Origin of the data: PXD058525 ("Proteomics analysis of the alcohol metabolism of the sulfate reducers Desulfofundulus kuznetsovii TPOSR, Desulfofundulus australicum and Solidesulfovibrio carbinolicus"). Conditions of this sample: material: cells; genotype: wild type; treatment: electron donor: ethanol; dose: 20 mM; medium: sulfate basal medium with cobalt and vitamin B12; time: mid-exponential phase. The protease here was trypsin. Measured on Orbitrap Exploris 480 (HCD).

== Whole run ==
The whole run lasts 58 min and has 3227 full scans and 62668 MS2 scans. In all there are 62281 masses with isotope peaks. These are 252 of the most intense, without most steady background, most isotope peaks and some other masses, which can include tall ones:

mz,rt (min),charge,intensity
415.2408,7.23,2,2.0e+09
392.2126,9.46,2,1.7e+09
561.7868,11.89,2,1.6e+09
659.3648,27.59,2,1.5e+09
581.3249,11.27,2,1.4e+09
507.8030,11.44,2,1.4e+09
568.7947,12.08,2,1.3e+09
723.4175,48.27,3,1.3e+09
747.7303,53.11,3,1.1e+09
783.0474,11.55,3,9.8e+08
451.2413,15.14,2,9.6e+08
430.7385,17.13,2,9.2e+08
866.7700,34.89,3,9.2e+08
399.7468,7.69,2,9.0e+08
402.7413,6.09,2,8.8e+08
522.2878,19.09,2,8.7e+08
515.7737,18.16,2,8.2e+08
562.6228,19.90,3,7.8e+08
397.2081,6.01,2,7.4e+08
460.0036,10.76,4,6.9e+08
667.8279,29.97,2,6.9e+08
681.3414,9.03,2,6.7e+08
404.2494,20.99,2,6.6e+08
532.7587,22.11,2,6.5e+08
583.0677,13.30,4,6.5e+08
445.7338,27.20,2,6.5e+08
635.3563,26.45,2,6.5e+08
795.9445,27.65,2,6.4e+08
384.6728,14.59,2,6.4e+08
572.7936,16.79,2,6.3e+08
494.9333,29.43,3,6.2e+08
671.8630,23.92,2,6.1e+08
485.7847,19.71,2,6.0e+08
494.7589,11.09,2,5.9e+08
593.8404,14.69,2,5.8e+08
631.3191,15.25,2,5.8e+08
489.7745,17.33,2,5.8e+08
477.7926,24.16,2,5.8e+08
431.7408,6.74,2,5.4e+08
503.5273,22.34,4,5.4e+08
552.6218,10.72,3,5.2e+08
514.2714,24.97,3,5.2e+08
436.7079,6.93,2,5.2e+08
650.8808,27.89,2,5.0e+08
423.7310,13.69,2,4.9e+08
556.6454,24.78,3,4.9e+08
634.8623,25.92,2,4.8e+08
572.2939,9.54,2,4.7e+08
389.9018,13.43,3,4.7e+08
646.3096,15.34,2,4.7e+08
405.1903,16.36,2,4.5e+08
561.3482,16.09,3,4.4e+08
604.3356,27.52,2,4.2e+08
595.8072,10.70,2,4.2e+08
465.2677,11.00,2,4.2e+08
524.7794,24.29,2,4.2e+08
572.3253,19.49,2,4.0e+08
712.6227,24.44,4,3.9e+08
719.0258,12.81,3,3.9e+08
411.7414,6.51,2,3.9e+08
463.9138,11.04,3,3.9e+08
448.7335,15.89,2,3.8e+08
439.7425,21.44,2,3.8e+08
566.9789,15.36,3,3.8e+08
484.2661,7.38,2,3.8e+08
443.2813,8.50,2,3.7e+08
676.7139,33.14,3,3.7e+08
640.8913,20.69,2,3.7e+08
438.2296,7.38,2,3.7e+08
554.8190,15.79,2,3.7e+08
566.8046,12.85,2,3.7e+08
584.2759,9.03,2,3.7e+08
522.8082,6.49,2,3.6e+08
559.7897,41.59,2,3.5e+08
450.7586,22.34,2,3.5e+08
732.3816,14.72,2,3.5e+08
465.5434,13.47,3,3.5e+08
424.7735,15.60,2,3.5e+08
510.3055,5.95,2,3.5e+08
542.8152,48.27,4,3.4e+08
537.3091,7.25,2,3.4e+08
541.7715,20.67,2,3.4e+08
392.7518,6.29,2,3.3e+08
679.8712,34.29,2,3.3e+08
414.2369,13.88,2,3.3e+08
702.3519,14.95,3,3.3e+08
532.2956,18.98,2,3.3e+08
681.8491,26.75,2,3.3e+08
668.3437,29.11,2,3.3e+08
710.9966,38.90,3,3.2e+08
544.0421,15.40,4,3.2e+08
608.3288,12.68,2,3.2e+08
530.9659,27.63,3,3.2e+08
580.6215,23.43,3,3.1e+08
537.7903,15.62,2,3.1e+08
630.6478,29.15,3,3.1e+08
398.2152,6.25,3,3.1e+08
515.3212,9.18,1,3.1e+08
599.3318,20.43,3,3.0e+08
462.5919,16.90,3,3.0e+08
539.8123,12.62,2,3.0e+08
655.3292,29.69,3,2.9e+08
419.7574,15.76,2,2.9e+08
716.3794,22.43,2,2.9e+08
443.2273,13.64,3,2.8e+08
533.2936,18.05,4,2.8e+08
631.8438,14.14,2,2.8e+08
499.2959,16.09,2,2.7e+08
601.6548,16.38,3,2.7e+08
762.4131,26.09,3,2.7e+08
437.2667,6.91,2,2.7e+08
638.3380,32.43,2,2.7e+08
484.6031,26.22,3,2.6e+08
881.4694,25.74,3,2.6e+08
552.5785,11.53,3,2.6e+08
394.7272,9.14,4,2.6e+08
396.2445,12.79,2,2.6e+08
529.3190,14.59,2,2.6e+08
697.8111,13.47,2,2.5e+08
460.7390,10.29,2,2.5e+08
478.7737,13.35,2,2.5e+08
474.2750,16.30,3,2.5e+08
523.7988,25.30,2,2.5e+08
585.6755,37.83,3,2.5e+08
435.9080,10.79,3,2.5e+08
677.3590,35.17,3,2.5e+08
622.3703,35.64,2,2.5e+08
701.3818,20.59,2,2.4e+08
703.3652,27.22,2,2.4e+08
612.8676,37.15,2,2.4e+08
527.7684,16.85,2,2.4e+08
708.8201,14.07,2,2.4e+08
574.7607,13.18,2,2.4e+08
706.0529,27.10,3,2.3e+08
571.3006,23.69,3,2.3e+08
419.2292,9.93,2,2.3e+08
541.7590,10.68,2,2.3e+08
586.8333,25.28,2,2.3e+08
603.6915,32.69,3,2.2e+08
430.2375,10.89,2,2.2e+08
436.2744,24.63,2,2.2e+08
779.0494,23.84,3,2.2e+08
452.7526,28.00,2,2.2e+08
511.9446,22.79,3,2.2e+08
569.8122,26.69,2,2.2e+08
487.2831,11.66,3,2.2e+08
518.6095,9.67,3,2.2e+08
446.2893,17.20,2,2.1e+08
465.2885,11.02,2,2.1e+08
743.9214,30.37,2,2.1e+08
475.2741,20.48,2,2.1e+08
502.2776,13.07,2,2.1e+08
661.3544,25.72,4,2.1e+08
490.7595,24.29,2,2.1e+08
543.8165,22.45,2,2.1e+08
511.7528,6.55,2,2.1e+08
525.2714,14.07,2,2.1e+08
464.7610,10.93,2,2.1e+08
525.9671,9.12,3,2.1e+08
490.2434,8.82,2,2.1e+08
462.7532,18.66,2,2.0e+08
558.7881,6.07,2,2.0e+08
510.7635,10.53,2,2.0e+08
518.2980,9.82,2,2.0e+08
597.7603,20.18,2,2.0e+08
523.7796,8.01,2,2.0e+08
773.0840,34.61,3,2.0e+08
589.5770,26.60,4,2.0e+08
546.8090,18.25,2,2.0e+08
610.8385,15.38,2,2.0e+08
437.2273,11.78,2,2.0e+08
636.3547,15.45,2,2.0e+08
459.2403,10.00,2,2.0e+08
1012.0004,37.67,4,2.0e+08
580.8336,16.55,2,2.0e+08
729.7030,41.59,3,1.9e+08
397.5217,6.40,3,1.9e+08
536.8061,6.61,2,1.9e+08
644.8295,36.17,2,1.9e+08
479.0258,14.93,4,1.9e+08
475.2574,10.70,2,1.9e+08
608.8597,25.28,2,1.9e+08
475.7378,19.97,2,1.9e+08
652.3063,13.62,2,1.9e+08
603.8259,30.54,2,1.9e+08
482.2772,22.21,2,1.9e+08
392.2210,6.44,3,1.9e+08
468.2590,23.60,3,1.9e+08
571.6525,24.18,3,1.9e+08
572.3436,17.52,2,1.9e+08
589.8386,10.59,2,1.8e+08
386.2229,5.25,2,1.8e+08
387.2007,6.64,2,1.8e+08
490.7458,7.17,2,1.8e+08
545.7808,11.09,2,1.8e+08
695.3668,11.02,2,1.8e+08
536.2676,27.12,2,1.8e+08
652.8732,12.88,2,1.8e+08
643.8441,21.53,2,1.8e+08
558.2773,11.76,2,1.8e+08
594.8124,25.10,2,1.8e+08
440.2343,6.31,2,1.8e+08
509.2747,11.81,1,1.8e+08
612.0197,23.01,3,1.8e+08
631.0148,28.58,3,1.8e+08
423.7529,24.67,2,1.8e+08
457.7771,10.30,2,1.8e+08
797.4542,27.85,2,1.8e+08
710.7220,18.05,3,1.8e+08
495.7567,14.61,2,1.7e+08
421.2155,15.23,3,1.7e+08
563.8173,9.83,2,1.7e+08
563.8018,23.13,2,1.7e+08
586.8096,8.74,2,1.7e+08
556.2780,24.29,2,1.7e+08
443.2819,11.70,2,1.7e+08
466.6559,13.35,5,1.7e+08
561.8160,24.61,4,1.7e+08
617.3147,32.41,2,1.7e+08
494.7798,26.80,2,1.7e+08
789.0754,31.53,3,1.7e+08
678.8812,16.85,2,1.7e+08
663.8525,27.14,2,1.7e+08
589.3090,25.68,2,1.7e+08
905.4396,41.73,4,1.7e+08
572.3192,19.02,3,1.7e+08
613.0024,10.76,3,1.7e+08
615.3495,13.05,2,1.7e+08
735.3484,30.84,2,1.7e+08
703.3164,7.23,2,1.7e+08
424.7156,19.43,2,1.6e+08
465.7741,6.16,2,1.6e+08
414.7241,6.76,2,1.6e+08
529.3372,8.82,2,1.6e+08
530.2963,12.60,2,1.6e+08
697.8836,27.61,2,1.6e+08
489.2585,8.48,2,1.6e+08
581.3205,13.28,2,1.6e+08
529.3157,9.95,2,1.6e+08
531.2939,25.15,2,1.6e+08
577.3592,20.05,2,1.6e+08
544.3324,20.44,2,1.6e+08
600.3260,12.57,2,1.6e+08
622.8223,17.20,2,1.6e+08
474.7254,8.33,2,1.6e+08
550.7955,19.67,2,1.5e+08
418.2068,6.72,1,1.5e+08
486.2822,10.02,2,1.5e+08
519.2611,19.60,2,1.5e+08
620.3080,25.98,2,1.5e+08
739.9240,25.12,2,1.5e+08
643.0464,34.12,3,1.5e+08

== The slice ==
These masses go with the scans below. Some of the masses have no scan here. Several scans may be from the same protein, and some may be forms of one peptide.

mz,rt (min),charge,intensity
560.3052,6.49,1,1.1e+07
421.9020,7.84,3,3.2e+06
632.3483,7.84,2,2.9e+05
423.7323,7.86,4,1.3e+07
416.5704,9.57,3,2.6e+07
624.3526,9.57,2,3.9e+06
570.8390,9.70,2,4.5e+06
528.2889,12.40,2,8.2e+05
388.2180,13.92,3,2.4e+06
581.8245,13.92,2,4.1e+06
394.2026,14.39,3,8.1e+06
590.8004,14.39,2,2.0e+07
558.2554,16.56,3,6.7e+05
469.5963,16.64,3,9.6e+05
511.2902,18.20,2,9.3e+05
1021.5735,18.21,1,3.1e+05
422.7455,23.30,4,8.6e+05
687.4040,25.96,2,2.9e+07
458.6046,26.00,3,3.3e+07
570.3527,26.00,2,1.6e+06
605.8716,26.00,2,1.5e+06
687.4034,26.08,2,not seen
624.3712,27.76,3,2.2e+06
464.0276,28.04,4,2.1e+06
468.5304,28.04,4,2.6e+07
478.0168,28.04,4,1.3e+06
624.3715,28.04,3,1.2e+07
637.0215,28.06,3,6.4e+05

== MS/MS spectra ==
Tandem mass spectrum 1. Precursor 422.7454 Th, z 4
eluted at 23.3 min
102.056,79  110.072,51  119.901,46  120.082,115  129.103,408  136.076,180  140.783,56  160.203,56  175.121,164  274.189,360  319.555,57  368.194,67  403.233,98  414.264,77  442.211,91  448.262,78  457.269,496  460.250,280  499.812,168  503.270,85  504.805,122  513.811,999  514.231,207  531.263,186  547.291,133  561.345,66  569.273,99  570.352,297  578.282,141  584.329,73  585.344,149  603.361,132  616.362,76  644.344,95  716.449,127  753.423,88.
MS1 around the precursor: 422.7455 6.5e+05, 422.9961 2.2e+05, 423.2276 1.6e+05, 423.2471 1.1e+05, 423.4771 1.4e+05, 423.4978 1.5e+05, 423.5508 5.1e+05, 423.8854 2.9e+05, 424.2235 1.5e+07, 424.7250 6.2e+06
Top candidate: EGKYALLRLPSGEVR, high
Explained peaks:
a1+	102.056
imm Y	136.076
y1+	175.121
y2+	274.189
y3+	403.233
y8-H2O++	448.262
y8++	457.269
y4+	460.250
y9-H2O++	504.805
y9++	513.811
b5-H2O+	531.263
y5+	547.291
y10-H2O++	561.345
y10++	570.352
y6+	644.344

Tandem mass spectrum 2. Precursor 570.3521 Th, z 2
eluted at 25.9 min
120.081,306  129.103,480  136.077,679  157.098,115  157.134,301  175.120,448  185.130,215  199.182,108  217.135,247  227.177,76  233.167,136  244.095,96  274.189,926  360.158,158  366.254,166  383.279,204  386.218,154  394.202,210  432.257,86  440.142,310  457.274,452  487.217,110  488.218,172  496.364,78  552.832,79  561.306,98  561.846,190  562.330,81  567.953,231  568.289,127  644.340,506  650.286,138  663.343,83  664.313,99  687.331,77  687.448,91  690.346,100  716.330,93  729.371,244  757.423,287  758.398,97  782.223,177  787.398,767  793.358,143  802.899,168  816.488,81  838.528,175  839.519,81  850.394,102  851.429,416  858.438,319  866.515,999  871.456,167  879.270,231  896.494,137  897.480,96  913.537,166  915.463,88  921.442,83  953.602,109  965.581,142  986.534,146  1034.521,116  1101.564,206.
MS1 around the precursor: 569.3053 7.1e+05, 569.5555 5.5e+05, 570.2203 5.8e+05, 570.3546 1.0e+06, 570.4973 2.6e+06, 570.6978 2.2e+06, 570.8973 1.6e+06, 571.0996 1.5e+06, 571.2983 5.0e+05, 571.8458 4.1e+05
Against scan 1, the neutral mass is about 548.26 Da lighter. The peaks in common include scan 1's y1+, y2+ and y6+.
Top candidate: LLRLPSGEVR, high
Explained peaks:
y1+	175.120
a2+	199.182
b2+	227.177
y2+	274.189
b3-NH3+	366.254
b3+	383.279
b4+	496.364
y6+	644.340
y7+	757.423
b8+	866.515
y8-NH3+	896.494
b9+	965.581

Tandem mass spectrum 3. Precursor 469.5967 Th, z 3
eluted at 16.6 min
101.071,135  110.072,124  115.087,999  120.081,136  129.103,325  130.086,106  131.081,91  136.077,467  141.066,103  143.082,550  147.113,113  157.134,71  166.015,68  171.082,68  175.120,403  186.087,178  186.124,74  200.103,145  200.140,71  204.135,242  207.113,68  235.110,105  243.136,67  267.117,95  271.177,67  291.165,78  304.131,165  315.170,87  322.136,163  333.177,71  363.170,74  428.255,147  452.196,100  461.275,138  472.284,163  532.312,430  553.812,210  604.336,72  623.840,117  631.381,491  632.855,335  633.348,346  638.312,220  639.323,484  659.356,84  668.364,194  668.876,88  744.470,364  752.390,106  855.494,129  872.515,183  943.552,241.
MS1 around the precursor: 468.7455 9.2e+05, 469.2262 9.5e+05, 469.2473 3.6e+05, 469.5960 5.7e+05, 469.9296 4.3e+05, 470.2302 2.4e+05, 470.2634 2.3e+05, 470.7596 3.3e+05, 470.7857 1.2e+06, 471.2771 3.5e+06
Top candidate: AAGTYAQLVAKEGK, high
Explained peaks:
imm Q	101.071
a2+	115.087
y1-H2O+	129.103
y1-NH3+	130.086
imm Y	136.077
b2+	143.082
y1+	147.113
y2-H2O+	186.124
b3+	200.103
AK internal	200.140
y2+	204.135
YA-CO internal	207.113
YA internal	235.110
y3-H2O+	315.170
y3+	333.177
YAQ internal	363.170
y8-NH3++	428.255
y4+	461.275
y9++	472.284
y5+	532.312
y10++	553.812
y11++	604.336
y12-H2O++	623.840
y6+	631.381
y12++	632.855
y13-H2O++	659.356
y13++	668.364
y7+	744.470
y8-NH3+	855.494
y8+	872.515
y9+	943.552

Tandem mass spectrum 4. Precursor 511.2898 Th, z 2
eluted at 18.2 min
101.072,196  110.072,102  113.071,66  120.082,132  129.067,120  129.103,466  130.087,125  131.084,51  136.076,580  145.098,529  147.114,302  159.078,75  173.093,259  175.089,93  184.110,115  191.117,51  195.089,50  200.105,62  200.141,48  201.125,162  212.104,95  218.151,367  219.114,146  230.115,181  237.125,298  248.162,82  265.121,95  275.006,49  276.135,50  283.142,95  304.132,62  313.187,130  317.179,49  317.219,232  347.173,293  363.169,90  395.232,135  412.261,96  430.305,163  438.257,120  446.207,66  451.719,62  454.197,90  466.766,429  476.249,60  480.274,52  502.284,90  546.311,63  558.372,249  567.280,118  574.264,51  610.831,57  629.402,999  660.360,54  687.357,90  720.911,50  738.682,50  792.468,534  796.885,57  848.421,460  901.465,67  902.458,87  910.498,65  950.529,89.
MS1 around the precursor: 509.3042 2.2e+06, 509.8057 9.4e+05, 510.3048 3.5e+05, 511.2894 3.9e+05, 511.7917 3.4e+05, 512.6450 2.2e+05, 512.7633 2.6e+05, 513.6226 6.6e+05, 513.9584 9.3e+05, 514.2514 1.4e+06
Top candidate: AGTYAQLVAK, high
Explained peaks:
a2+	101.072
b2+	129.067
y1-H2O+	129.103
y1-NH3+	130.087
GT-CO internal	131.084
imm Y	136.076
y1+	147.114
GT internal	159.078
AQ internal	200.105
y2-H2O+	200.141
y2-NH3+	201.125
b3-H2O+	212.104
y2+	218.151
b3+	230.115
TY-CO internal	237.125
TY internal	265.121
AQL internal	313.187
y3+	317.219
YAQ internal	363.169
AQLV internal	412.261
y4+	430.305
y8-H2O++	438.257
b5-H2O+	446.207
y9-H2O++	466.766
precursor-H2O++	502.284
b6-H2O+	574.264
y6+	629.402
b7-H2O+	687.357
y7+	792.468
y9+	950.529

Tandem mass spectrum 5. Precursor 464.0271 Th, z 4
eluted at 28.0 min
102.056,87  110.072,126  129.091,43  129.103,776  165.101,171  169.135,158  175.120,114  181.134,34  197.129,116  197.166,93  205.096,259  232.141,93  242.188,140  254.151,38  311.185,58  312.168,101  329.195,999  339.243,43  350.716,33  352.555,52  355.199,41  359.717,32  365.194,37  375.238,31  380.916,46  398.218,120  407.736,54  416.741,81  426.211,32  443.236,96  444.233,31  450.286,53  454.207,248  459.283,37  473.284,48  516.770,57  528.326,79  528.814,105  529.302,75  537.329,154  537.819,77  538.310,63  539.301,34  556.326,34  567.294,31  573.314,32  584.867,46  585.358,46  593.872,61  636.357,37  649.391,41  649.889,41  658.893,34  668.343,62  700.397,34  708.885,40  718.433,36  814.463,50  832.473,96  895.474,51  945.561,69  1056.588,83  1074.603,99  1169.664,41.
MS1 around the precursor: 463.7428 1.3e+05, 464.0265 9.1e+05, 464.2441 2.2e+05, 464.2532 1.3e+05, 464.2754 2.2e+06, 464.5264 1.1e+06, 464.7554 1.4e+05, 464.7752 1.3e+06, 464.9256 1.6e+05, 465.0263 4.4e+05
Top candidate: KIPVGT[Dehydrated]LLHNIELNPGR, medium
Explained peaks:
imm E	102.056
imm H	110.072
y3++	165.101
y1+	175.120
y2+	232.141
b2+	242.188
PVG internal	254.151
y3-H2O+	311.185
y3-NH3+	312.168
y3+	329.195
b3+	339.243
b10+++	352.555
LHN internal	365.194
y4-NH3+	426.211
y4+	443.236
y9-NH3++	516.770
b10++	528.326
y5-NH3+	539.301
y5+	556.326
y10-NH3++	573.314
b11++	584.867
b12++	649.391
b12++ M+1	649.889
y6-NH3+	668.343
y8-NH3+	895.474

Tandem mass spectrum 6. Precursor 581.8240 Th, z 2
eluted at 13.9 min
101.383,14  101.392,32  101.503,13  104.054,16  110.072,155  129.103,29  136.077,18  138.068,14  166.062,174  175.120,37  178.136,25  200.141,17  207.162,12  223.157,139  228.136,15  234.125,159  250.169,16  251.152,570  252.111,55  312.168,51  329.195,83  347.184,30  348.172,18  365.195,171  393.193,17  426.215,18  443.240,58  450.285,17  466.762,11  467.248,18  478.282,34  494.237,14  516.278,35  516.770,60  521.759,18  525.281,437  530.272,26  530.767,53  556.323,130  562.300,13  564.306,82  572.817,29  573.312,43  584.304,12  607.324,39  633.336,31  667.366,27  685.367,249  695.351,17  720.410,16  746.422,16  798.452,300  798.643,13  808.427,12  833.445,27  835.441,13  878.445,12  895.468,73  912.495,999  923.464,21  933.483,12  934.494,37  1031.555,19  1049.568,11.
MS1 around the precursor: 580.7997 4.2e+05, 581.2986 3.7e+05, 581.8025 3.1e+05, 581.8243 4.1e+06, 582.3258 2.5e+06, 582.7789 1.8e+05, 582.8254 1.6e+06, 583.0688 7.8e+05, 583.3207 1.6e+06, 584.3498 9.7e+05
Top candidate: LHNIELNPGR, high
Explained peaks:
imm H	110.072
y1+	175.120
NI-CO internal	200.141
a2+	223.157
NI internal	228.136
b2+	251.152
HN internal	252.111
y3-NH3+	312.168
y3+	329.195
b3-H2O+	347.184
b3-NH3+	348.172
b3+	365.195
y4-NH3+	426.215
y4+	443.240
a4+	450.285
b4+	478.282
HNIE internal	494.237
y9-H2O++	516.278
y9-NH3++	516.770
y9++	525.281
y5+	556.323
precursor-H2O++	572.817
precursor-NH3++	573.312
b5+	607.324
y6+	685.367
b6+	720.410
y7+	798.452
y8-NH3+	895.468
y8+	912.495

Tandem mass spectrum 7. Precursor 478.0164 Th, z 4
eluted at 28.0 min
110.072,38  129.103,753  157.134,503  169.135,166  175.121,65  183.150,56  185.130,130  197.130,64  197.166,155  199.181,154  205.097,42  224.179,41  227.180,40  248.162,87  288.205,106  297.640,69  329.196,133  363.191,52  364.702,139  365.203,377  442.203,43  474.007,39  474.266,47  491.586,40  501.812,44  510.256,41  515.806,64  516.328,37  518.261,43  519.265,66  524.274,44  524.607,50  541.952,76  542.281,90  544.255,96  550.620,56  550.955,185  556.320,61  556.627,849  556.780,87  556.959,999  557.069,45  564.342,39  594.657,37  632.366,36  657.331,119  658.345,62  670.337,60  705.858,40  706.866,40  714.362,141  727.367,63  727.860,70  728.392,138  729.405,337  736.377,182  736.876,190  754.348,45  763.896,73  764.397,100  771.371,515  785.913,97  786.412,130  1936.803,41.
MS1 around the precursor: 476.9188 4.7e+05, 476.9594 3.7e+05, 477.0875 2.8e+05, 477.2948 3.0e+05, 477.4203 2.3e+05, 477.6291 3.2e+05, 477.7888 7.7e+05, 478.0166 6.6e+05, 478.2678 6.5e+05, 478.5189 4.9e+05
Compared with scan 6, the neutral mass is about 746.40 Da heavier. The peaks in common include that scan's y1+, y3+ and y5+.
Top candidate: KIPVGTLLHNIELNPGR plus a calcium ion in place of two protons (+37.947 Da), site not determined, fairly high
Explained peaks:
imm H	110.072
y1+	175.121
b2-H2O+	224.179
y3+	329.196
y14+++	524.274
y14+++ M+1	524.607
y9++	544.255
y5+	556.320
y15+++	556.627
y15+++ M+1	556.959
y11++	657.331
y13-H2O++	727.367
y13-NH3++	727.860
y13++	736.377
y13++ M+1	736.876
y14++	785.913
y14++ M+1	786.412

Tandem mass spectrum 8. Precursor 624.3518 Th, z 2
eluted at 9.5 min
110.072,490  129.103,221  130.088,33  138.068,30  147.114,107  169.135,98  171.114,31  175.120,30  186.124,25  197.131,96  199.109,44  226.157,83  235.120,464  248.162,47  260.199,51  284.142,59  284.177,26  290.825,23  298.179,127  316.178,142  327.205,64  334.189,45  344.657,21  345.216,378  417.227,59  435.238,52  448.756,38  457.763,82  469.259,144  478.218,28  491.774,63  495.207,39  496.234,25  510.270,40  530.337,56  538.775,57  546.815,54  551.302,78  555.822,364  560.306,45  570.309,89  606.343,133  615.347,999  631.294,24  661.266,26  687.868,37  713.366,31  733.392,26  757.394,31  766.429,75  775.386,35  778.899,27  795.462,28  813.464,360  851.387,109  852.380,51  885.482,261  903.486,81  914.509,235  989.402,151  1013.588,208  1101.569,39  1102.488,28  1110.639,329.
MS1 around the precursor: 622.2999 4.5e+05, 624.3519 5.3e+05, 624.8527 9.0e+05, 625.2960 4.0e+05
Top candidate: HPVTPWGKPTK, high
Explained peaks:
imm H	110.072
y1-H2O+	129.103
y1-NH3+	130.088
y1+	147.114
PV-CO internal	169.135
TP-CO internal	171.114
GK internal	186.124
PV internal	197.131
TP internal	199.109
KP internal	226.157
b2+	235.120
y2+	248.162
PW internal	284.142
PVT internal	298.179
b3-H2O+	316.178
y3-H2O+	327.205
b3+	334.189
y3+	345.216
b4-H2O+	417.227
b4+	435.238
y8-H2O++	448.756
y8++	457.763
PWGK internal	469.259
b9-H2O++	491.774
y5+	530.337
y10-H2O++	546.815
b10++	551.302
y10++	555.822
precursor-H2O++	615.347
b7-H2O+	757.394
b7+	775.386
y7-H2O+	795.462
y7+	813.464
b8-H2O+	885.482
b8+	903.486
y8+	914.509
y9+	1013.588
y10+	1110.639

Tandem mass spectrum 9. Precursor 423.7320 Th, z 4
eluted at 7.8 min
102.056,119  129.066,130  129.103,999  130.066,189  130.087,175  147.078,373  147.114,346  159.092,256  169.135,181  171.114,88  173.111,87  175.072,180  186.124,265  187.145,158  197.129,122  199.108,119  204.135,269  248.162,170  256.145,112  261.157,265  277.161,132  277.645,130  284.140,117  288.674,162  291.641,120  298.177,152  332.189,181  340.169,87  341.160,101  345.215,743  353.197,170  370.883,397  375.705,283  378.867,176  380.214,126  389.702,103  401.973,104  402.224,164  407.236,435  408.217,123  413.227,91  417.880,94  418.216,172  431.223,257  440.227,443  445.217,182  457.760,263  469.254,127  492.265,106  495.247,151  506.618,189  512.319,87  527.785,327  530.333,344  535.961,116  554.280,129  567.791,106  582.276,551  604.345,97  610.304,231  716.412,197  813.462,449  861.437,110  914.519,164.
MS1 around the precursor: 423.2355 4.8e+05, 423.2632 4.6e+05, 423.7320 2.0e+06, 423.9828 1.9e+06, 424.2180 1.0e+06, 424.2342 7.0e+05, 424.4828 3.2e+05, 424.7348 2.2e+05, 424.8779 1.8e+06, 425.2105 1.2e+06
Compared with scan 8, this peptide measures about 444.21 Da heavier. The peaks in common include scan 8's y1+, y2+, y3+, y5+, y7+, y8+ and y8++.
Top candidate: SSGGRHPVTPWGKPTK, high
Explained peaks:
y1-H2O+	129.103
y1-NH3+	130.087
a2+	147.078
y1+	147.114
imm W	159.092
PV-CO internal	169.135
TP-CO internal	171.114
y3++	173.111
b2+	175.072
GK internal	186.124
PV internal	197.129
TP internal	199.108
y2+	248.162
PW-CO internal	256.145
PW internal	284.140
b6++	291.641
PVT internal	298.177
b7++	340.169
PWG internal	341.160
y3+	345.215
y10+++	370.883
y14++++	380.214
b8++	389.702
y15++++	401.973
y15++++ M+1	402.224
y7++	407.236
b9-H2O++	431.223
b9++	440.227
b5+	445.217
y8++	457.760
PWGK internal	469.254
y14+++	506.618
y5-H2O+	512.319
y5+	530.333
a6+	554.280
b6+	582.276
b12++	610.304
y6+	716.412
y7+	813.462
b9-H2O+	861.437
y8+	914.519

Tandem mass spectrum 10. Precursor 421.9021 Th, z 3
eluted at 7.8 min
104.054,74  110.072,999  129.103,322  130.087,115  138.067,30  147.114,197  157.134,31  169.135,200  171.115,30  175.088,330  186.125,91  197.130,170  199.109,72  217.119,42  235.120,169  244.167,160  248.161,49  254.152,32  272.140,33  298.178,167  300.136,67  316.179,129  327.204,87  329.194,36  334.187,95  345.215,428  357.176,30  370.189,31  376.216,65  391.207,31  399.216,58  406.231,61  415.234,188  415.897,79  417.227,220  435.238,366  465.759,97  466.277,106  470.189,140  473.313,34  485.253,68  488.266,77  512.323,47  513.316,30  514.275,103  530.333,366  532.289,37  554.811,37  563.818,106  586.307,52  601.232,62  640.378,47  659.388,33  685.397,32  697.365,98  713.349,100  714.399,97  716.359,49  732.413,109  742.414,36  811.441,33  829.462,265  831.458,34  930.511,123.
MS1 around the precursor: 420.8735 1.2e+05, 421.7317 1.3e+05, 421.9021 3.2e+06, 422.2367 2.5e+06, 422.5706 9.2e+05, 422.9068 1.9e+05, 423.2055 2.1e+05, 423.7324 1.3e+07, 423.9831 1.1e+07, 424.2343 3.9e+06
Relative to scan 8, the neutral mass is about 16.00 Da heavier. Shared peaks include that scan's b2+, b3+, b4+, y1+, y2+, y3+ and y5+. Shifted by that mass, divided by the ion's charge: scan 8's y7+ to 829.462, y8+ to 930.511, y8++ to 465.759, y10++ to 563.818.
Top candidate: HPVTPW[Oxidation]GKPTK, fairly high
Explained peaks:
imm H	110.072
y1-H2O+	129.103
y1-NH3+	130.087
y1+	147.114
PV-CO internal	169.135
TP-CO internal	171.115
GK internal	186.125
PV internal	197.130
TP internal	199.109
b2+	235.120
y2+	248.161
PW[Oxidation]-CO internal	272.140
PVT internal	298.178
PW[Oxidation] internal	300.136
b3-H2O+	316.179
y3-H2O+	327.204
b3+	334.187
y3+	345.215
y10+++	376.216
y7-H2O++	406.231
y7++	415.234
precursor-H2O+++	415.897
b4-H2O+	417.227
b4+	435.238
y8++	465.759
y4+	473.313
PW[Oxidation]GK internal	485.253
y5-H2O+	512.323
y5+	530.333
b5+	532.289
y10-H2O++	554.811
y10++	563.818
y6-H2O+	714.399
b6-H2O+	716.359
y6+	732.413
y7+	829.462
y8+	930.511

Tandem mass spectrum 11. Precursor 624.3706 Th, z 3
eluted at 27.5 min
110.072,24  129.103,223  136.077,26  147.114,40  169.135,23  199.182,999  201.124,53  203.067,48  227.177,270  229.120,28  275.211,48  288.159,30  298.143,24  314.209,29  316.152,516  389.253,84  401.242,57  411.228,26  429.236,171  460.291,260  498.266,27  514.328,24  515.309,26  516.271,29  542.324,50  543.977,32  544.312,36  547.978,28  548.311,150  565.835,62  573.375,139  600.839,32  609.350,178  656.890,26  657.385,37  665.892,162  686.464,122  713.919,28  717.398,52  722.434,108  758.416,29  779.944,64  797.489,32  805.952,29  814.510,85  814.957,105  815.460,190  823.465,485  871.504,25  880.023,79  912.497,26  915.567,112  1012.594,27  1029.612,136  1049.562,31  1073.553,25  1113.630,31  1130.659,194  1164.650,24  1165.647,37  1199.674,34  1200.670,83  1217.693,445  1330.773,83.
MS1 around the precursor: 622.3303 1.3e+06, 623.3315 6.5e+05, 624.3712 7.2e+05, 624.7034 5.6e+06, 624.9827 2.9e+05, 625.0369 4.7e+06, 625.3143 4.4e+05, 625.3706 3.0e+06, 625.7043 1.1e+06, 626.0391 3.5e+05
Top candidate: KIPVGTLLHNIELNPGR, fairly high
Explained peaks:
imm H	110.072
y9-H2O++	516.271
y15+++	543.977
y15+++ M+1	544.312
y13++	717.398
y14-NH3++	758.416
y15++	815.460
y8+	912.497
y9+	1049.562

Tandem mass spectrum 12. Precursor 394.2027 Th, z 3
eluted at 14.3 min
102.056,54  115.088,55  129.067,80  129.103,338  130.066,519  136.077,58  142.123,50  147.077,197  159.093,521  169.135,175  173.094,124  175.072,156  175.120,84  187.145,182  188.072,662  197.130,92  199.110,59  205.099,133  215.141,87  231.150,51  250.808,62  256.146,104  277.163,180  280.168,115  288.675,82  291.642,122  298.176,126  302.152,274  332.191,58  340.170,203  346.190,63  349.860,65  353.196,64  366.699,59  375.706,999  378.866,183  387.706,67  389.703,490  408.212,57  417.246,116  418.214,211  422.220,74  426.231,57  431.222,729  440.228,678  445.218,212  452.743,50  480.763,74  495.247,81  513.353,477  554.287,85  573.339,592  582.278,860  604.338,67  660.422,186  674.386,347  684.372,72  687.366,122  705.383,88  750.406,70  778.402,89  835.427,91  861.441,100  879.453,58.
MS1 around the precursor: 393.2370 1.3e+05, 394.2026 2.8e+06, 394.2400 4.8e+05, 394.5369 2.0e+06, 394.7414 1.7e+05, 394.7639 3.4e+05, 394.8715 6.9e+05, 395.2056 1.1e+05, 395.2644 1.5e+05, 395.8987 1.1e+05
Against scan 9, this peptide measures about 511.31 Da lighter. Recurring here: scan 9's b2+, b5+, b6+, b6++, b7++, b8++ and b9++. Shifted by that mass: that scan's y6+ to 205.099 (y1+ here), y7+ to 302.152 (y2+ here).
Top candidate: SSGGRHPVTPW, high
Explained peaks:
a2+	147.077
imm W	159.093
b2+	175.072
y1+	205.099
PVT-H2O internal	280.168
b6++	291.642
PVT internal	298.176
y2+	302.152
b7++	340.170
b8++	389.703
GGRH internal	408.212
b9-H2O++	431.222
b9++	440.228
b5+	445.218
a6+	554.287
b6+	582.278
a8+	750.406
b8+	778.402
b9-H2O+	861.441
b9+	879.453

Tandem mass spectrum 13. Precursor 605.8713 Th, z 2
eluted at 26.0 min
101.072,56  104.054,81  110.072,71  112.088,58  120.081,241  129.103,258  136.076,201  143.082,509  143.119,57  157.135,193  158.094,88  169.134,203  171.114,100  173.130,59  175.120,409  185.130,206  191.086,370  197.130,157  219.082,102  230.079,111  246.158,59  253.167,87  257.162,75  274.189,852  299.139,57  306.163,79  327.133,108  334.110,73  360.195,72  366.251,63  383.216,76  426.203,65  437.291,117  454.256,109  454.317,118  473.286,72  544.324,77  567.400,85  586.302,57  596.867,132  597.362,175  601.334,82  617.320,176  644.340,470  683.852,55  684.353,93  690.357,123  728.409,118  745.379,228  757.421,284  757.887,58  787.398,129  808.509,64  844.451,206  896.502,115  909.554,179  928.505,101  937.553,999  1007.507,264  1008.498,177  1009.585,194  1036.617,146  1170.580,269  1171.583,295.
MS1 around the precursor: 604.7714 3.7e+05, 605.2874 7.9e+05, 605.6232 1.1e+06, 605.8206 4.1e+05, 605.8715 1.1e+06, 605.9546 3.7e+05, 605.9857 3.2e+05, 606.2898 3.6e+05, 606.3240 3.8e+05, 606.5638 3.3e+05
Against scan 2, this peptide measures about 71.04 Da heavier. The two peak together, so the shorter may have broken off the longer in the ion source. The peaks in common include scan 2's y1+, y2+, y6+ and y7+. Moved by the same mass: scan 2's b3+ to 454.317 (b4+ here), b4+ to 567.400 (b5+ here), b8+ to 937.553 (b9+ here), b9+ to 1036.617 (b10+ here).
Top candidate: ALLRLPSGEVR, high
Explained peaks:
imm R-NH3	112.088
a2+	157.135
y1-NH3+	158.094
y1+	175.120
b2+	185.130
y2-NH3+	257.162
y2+	274.189
b4-NH3+	437.291
b4+	454.317
b5+	567.400
precursor-H2O++	596.867
precursor-NH3++	597.362
y6+	644.340
y7+	757.421
b8+	808.509
y8-NH3+	896.502
a9+	909.554
b9+	937.553
y9-NH3+	1009.585
b10+	1036.617

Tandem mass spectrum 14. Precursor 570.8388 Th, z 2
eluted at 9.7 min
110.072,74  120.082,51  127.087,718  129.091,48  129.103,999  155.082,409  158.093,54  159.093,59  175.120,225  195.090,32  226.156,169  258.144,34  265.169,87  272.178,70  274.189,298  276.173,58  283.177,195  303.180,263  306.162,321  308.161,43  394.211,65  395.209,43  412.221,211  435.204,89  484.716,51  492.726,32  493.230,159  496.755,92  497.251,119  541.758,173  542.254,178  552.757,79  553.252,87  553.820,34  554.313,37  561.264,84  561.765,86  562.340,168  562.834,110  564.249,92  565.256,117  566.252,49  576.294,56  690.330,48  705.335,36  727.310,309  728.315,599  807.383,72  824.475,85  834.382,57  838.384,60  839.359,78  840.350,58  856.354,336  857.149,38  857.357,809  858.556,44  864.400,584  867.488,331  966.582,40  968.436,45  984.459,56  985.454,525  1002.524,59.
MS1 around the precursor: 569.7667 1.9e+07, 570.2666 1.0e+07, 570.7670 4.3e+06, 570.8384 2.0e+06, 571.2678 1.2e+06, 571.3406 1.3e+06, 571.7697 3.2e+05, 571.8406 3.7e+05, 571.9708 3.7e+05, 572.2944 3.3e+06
Top candidate: unknown
Seems to contain ions of: GPKEYEEMR (2+, m/z 569.77): b2+ 155.082, y1+ 175.120, b3+ 283.177, y2+ 306.162, b4+ 412.221, y3+ 435.204, y5+ 727.310, y6+ 856.354

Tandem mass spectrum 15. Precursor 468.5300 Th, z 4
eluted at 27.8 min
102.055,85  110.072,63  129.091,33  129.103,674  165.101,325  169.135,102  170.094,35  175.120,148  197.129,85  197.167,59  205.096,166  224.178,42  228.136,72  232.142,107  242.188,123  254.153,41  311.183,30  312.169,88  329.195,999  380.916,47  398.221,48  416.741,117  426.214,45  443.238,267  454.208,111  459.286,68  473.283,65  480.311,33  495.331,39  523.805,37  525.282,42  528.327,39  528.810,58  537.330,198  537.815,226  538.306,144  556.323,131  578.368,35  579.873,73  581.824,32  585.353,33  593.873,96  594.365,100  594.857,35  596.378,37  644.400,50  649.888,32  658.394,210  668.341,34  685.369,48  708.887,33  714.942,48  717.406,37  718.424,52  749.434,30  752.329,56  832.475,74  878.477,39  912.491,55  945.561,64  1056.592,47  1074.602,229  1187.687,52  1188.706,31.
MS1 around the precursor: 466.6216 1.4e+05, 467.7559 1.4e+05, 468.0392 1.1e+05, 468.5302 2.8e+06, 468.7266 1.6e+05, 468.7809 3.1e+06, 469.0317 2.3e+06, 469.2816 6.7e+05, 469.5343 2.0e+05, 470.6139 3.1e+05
Against scan 7, the neutral mass is about 37.95 Da lighter. The peaks in common include scan 7's y1+, y3+ and y5+. Moved by the same mass, divided by the ion's charge: scan 7's y9++ to 525.282, y13++ to 717.406.
Top candidate: KIPVGTLLHNIELNPGR, high
Explained peaks:
imm E	102.055
imm H	110.072
y3++	165.101
PV-CO internal	169.135
y1+	175.120
PV internal	197.129
b2-H2O+	224.178
NI internal	228.136
y2+	232.142
b2+	242.188
PVG internal	254.153
y3-H2O+	311.183
y3-NH3+	312.169
y3+	329.195
y4-NH3+	426.214
y4+	443.238
b9++	480.311
b5+	495.331
y9++	525.282
b10-H2O++	528.327
b10++	537.330
y5+	556.323
b6-H2O+	578.368
y10++	581.824
b11-NH3++	585.353
b11++	593.873
b6+	596.378
b12-NH3++	649.888
b12++	658.394
y6-NH3+	668.341
y6+	685.369
y13-NH3++	708.887
b13++	714.942
y13++	717.406
y8+	912.491

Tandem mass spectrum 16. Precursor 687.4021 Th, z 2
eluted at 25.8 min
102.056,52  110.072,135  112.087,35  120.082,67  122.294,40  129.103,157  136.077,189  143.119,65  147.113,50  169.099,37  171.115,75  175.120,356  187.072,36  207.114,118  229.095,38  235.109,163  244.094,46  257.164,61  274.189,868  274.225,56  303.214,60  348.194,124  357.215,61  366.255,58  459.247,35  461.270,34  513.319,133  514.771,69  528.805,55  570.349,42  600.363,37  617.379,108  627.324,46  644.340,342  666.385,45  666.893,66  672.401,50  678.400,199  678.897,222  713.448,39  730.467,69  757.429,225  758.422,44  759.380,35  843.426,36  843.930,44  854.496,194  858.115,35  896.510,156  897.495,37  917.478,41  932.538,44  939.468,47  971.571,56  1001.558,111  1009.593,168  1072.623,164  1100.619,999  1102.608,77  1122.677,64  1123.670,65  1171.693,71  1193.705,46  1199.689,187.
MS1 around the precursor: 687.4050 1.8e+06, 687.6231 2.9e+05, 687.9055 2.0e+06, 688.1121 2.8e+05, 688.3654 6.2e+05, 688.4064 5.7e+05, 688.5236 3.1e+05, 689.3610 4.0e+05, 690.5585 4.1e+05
Against scan 13, this peptide measures about 163.06 Da heavier. Shared peaks include that scan's y1+, y2+, y6+ and y7+. Moved by the same mass: that scan's b2+ to 348.194 (b3+ here), b4+ to 617.379 (b5+ here), b5+ to 730.467 (b6+ here), b8+ to 971.571 (b9+ here), b9+ to 1100.619 (b10+ here).
Top candidate: YALLRLPSGEVR, high
Explained peaks:
imm E	102.056
imm R-NH3	112.087
imm Y	136.077
y1+	175.120
GE internal	187.072
a2+	207.114
b2+	235.109
y2-NH3+	257.164
y2+	274.189
b3+	348.194
y10++	570.349
b5+	617.379
y6+	644.340
precursor-H2O++	678.400
precursor-NH3++	678.897
b6-NH3+	713.448
b6+	730.467
y7+	757.429
y8-NH3+	896.510
b9+	971.571
y9-NH3+	1009.593
a10+	1072.623
b10+	1100.619
y10-NH3+	1122.677
a11+	1171.693
y11-NH3+	1193.705
b11+	1199.689

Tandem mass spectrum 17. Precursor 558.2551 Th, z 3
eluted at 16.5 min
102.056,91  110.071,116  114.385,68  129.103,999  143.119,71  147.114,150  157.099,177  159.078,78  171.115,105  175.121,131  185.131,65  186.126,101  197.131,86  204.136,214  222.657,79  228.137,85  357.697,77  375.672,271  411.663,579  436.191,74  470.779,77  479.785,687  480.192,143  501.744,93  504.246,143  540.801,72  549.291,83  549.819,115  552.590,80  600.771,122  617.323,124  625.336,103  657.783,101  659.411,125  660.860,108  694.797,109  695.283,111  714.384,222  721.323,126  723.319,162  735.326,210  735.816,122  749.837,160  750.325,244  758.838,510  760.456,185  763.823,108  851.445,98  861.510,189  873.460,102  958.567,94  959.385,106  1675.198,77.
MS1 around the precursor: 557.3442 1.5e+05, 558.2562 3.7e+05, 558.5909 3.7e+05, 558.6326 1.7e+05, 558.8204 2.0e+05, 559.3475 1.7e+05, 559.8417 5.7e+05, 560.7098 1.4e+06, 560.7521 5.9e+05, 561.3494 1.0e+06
Top candidate: GVAMNPVDHPLGGGEGK with a calcium ion in place of two protons (+37.947 Da) (unlocalised), fairly high
Explained peaks:
imm E	102.056
imm H	110.071
a2+	129.103
VA-CO internal	143.119
y1+	147.114
b2+	157.099
VA internal	171.115
y2-H2O+	186.126
PV internal	197.131
y2+	204.136
b3+	228.137
y8++	357.697
b9++	480.192
y6+	504.246
precursor-NH3+++	552.590
y12++	600.771
y7+	617.323
y13++	657.783
y8+	714.384
y14++	723.319
b15++	735.326
y15-H2O++	749.837
y15-NH3++	750.325
y15++	758.838
b16++	763.823
y9+	851.445
b9+	959.385

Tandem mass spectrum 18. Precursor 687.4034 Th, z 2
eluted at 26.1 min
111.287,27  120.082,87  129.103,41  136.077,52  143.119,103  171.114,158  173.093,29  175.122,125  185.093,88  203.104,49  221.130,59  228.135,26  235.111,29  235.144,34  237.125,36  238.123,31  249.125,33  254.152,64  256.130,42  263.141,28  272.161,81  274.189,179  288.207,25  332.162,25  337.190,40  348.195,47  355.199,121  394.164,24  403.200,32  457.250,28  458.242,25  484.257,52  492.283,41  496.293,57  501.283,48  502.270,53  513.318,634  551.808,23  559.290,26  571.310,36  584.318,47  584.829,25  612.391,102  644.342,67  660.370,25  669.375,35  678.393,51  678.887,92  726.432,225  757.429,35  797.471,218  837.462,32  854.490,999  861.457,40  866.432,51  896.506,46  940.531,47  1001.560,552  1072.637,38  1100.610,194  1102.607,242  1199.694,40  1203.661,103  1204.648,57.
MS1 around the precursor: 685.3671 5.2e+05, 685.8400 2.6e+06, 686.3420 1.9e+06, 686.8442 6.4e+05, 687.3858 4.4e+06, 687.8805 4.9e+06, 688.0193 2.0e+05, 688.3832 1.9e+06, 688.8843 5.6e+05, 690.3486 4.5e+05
The same precursor as scan 16 and at about the same time. The peaks in common include scan 16's b2+, b3+, b10+, b11+, y1+, y2+, y6+ and y7+.
Top candidate: YALLRLPSGEVR, high
Explained peaks:
imm Y	136.077
y1+	175.122
b2+	235.111
y2+	274.189
b3+	348.195
y6+	644.342
precursor-H2O++	678.393
precursor-NH3++	678.887
y7+	757.429
y8-NH3+	896.506
b10+	1100.610
b11+	1199.694
Another precursor seems to contribute: VATTFGANVPQLR (2+, m/z 687.38): b2+ 171.114, b3+ 272.161, y2+ 288.207, y4+ 513.318, y5+ 612.391, y6+ 726.432, y7+ 797.471, y8+ 854.490, b9+ 861.457, y9+ 1001.560, y10+ 1102.607, y11+ 1203.661

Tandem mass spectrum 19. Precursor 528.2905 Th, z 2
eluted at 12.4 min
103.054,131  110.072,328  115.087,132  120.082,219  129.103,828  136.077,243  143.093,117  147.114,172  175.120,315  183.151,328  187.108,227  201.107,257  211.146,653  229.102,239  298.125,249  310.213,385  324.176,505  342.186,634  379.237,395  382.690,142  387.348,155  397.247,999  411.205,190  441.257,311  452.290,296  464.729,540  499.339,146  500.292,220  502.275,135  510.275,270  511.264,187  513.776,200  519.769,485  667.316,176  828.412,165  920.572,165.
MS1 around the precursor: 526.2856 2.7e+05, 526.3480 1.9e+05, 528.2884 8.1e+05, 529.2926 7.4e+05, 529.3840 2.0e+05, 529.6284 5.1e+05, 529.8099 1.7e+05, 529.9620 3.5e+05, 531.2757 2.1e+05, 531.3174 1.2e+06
Top candidate: unknown

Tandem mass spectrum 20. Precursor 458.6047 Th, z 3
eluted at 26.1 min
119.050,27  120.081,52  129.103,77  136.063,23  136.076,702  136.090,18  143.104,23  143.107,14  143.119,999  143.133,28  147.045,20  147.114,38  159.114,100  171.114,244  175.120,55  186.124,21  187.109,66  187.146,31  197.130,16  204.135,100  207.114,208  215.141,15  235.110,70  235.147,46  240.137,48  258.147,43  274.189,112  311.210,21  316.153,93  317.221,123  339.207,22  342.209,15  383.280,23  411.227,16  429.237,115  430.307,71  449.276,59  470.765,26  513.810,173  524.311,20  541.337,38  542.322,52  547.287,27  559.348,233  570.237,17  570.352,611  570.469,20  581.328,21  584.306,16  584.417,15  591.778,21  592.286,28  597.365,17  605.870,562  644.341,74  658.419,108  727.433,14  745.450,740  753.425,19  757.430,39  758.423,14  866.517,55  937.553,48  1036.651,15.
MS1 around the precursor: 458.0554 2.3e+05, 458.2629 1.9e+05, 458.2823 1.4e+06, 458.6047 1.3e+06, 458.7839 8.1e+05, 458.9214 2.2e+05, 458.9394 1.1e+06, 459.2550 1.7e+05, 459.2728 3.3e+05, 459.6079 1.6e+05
The same neutral mass as scan 18, at another charge and at about the same time. Recurring here: scan 18's b2+, y1+, y2+, y6+ and y7+.
Top candidate: YALLRLPSGEVR, high
Explained peaks:
imm Y	136.076
y1+	175.120
a2+	207.114
b2+	235.110
y2+	274.189
LLR internal	383.280
y9++	513.810
y5+	547.287
y10++	570.352
y11++	605.870
y6+	644.341
y7+	757.430

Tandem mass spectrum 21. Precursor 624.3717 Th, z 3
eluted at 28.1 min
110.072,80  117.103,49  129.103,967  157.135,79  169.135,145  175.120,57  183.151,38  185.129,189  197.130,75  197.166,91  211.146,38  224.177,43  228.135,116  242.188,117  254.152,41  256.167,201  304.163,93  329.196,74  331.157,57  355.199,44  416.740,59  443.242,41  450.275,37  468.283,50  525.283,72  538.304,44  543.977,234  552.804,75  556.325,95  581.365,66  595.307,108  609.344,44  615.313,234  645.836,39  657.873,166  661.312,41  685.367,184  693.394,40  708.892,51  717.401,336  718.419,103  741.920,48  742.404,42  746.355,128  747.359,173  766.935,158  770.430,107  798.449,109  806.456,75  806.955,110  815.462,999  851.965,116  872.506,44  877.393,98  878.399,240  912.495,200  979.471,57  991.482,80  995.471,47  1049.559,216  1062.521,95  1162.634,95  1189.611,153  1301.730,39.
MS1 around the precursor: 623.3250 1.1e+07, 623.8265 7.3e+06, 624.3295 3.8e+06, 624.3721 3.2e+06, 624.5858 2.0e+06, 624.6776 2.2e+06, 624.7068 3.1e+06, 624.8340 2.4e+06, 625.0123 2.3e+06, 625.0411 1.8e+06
Same neutral mass as scan 15, at another charge and at about the same time. Shared peaks include scan 15's y1+, y3+, y4+, y5+, y6+, y8+, y9++ and y13++.
Top candidate: KIPVGTLLHNIELNPGR, high
Explained peaks:
imm H	110.072
y1+	175.120
b4-NH3++	211.146
b2-H2O+	224.177
b2+	242.188
PVG internal	254.152
y3+	329.196
PVGT internal	355.199
y4+	443.242
PVGTL internal	468.283
y9++	525.283
y15+++	543.977
y5+	556.325
y6+	685.367
y13-NH3++	708.892
y13++	717.401
y14++	766.935
y7+	798.449
y15-H2O++	806.456
y15-NH3++	806.955
y15++	815.462
y8+	912.495
y9+	1049.559
y10+	1162.634
Another precursor seems to contribute: LAALMMPVDER (2+, m/z 623.32): b2+ 185.129, b3+ 256.167, y2+ 304.163, y5+ 615.313, y6+ 746.355, y7+ 877.393

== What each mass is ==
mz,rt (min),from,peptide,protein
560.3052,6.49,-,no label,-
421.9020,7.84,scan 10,HPVTPW[Oxidation]GKPTK,rplB
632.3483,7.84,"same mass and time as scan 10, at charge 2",HPVTPW[Oxidation]GKPTK,rplB
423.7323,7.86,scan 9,SSGGRHPVTPWGKPTK,rplB
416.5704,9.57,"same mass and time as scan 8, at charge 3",HPVTPWGKPTK,rplB
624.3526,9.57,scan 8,HPVTPWGKPTK,rplB
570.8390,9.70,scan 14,no label,-
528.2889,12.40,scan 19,no label,-
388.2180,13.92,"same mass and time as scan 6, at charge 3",LHNIELNPGR,rplB
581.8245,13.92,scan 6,LHNIELNPGR,rplB
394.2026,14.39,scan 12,SSGGRHPVTPW,rplB
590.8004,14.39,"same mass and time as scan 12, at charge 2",SSGGRHPVTPW,rplB
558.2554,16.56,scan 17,"GVAMNPVDHPLGGGEGK plus a calcium ion in place of two protons (+37.947 Da), site not determined",rplB
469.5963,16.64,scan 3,AAGTYAQLVAKEGK,rplB
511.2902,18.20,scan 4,AGTYAQLVAK,rplB
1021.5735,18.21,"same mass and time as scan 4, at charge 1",AGTYAQLVAK,rplB
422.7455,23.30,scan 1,EGKYALLRLPSGEVR,rplB
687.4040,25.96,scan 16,YALLRLPSGEVR,rplB
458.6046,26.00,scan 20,YALLRLPSGEVR,rplB
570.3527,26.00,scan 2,LLRLPSGEVR,rplB
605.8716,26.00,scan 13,ALLRLPSGEVR,rplB
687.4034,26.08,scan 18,YALLRLPSGEVR,rplB
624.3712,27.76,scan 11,KIPVGTLLHNIELNPGR,rplB
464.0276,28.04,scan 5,KIPVGT[Dehydrated]LLHNIELNPGR (uncertain),"rplB, if the peptide is right"
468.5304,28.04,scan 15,KIPVGTLLHNIELNPGR,rplB
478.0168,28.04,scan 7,KIPVGTLLHNIELNPGR with a calcium ion in place of two protons (+37.947 Da) (unlocalised),rplB
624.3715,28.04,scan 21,KIPVGTLLHNIELNPGR,rplB
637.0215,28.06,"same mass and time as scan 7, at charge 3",KIPVGTLLHNIELNPGR + a calcium ion in place of two protons (+37.947 Da) (site open),rplB

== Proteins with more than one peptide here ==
- Scans 1, 2, 3, 4, 6, 7, 8, 9, 10, 11, 12, 13, 15, 16, 17, 18, 20 and 21: 12 peptides of Large ribosomal subunit protein uL2 (rplB, A0A4P6HQK7, Solidesulfovibrio carbinolicus). These scans cover residues 134-150, 157-182 and 222-254 of its 276 residues. Scan 5 may belong here too.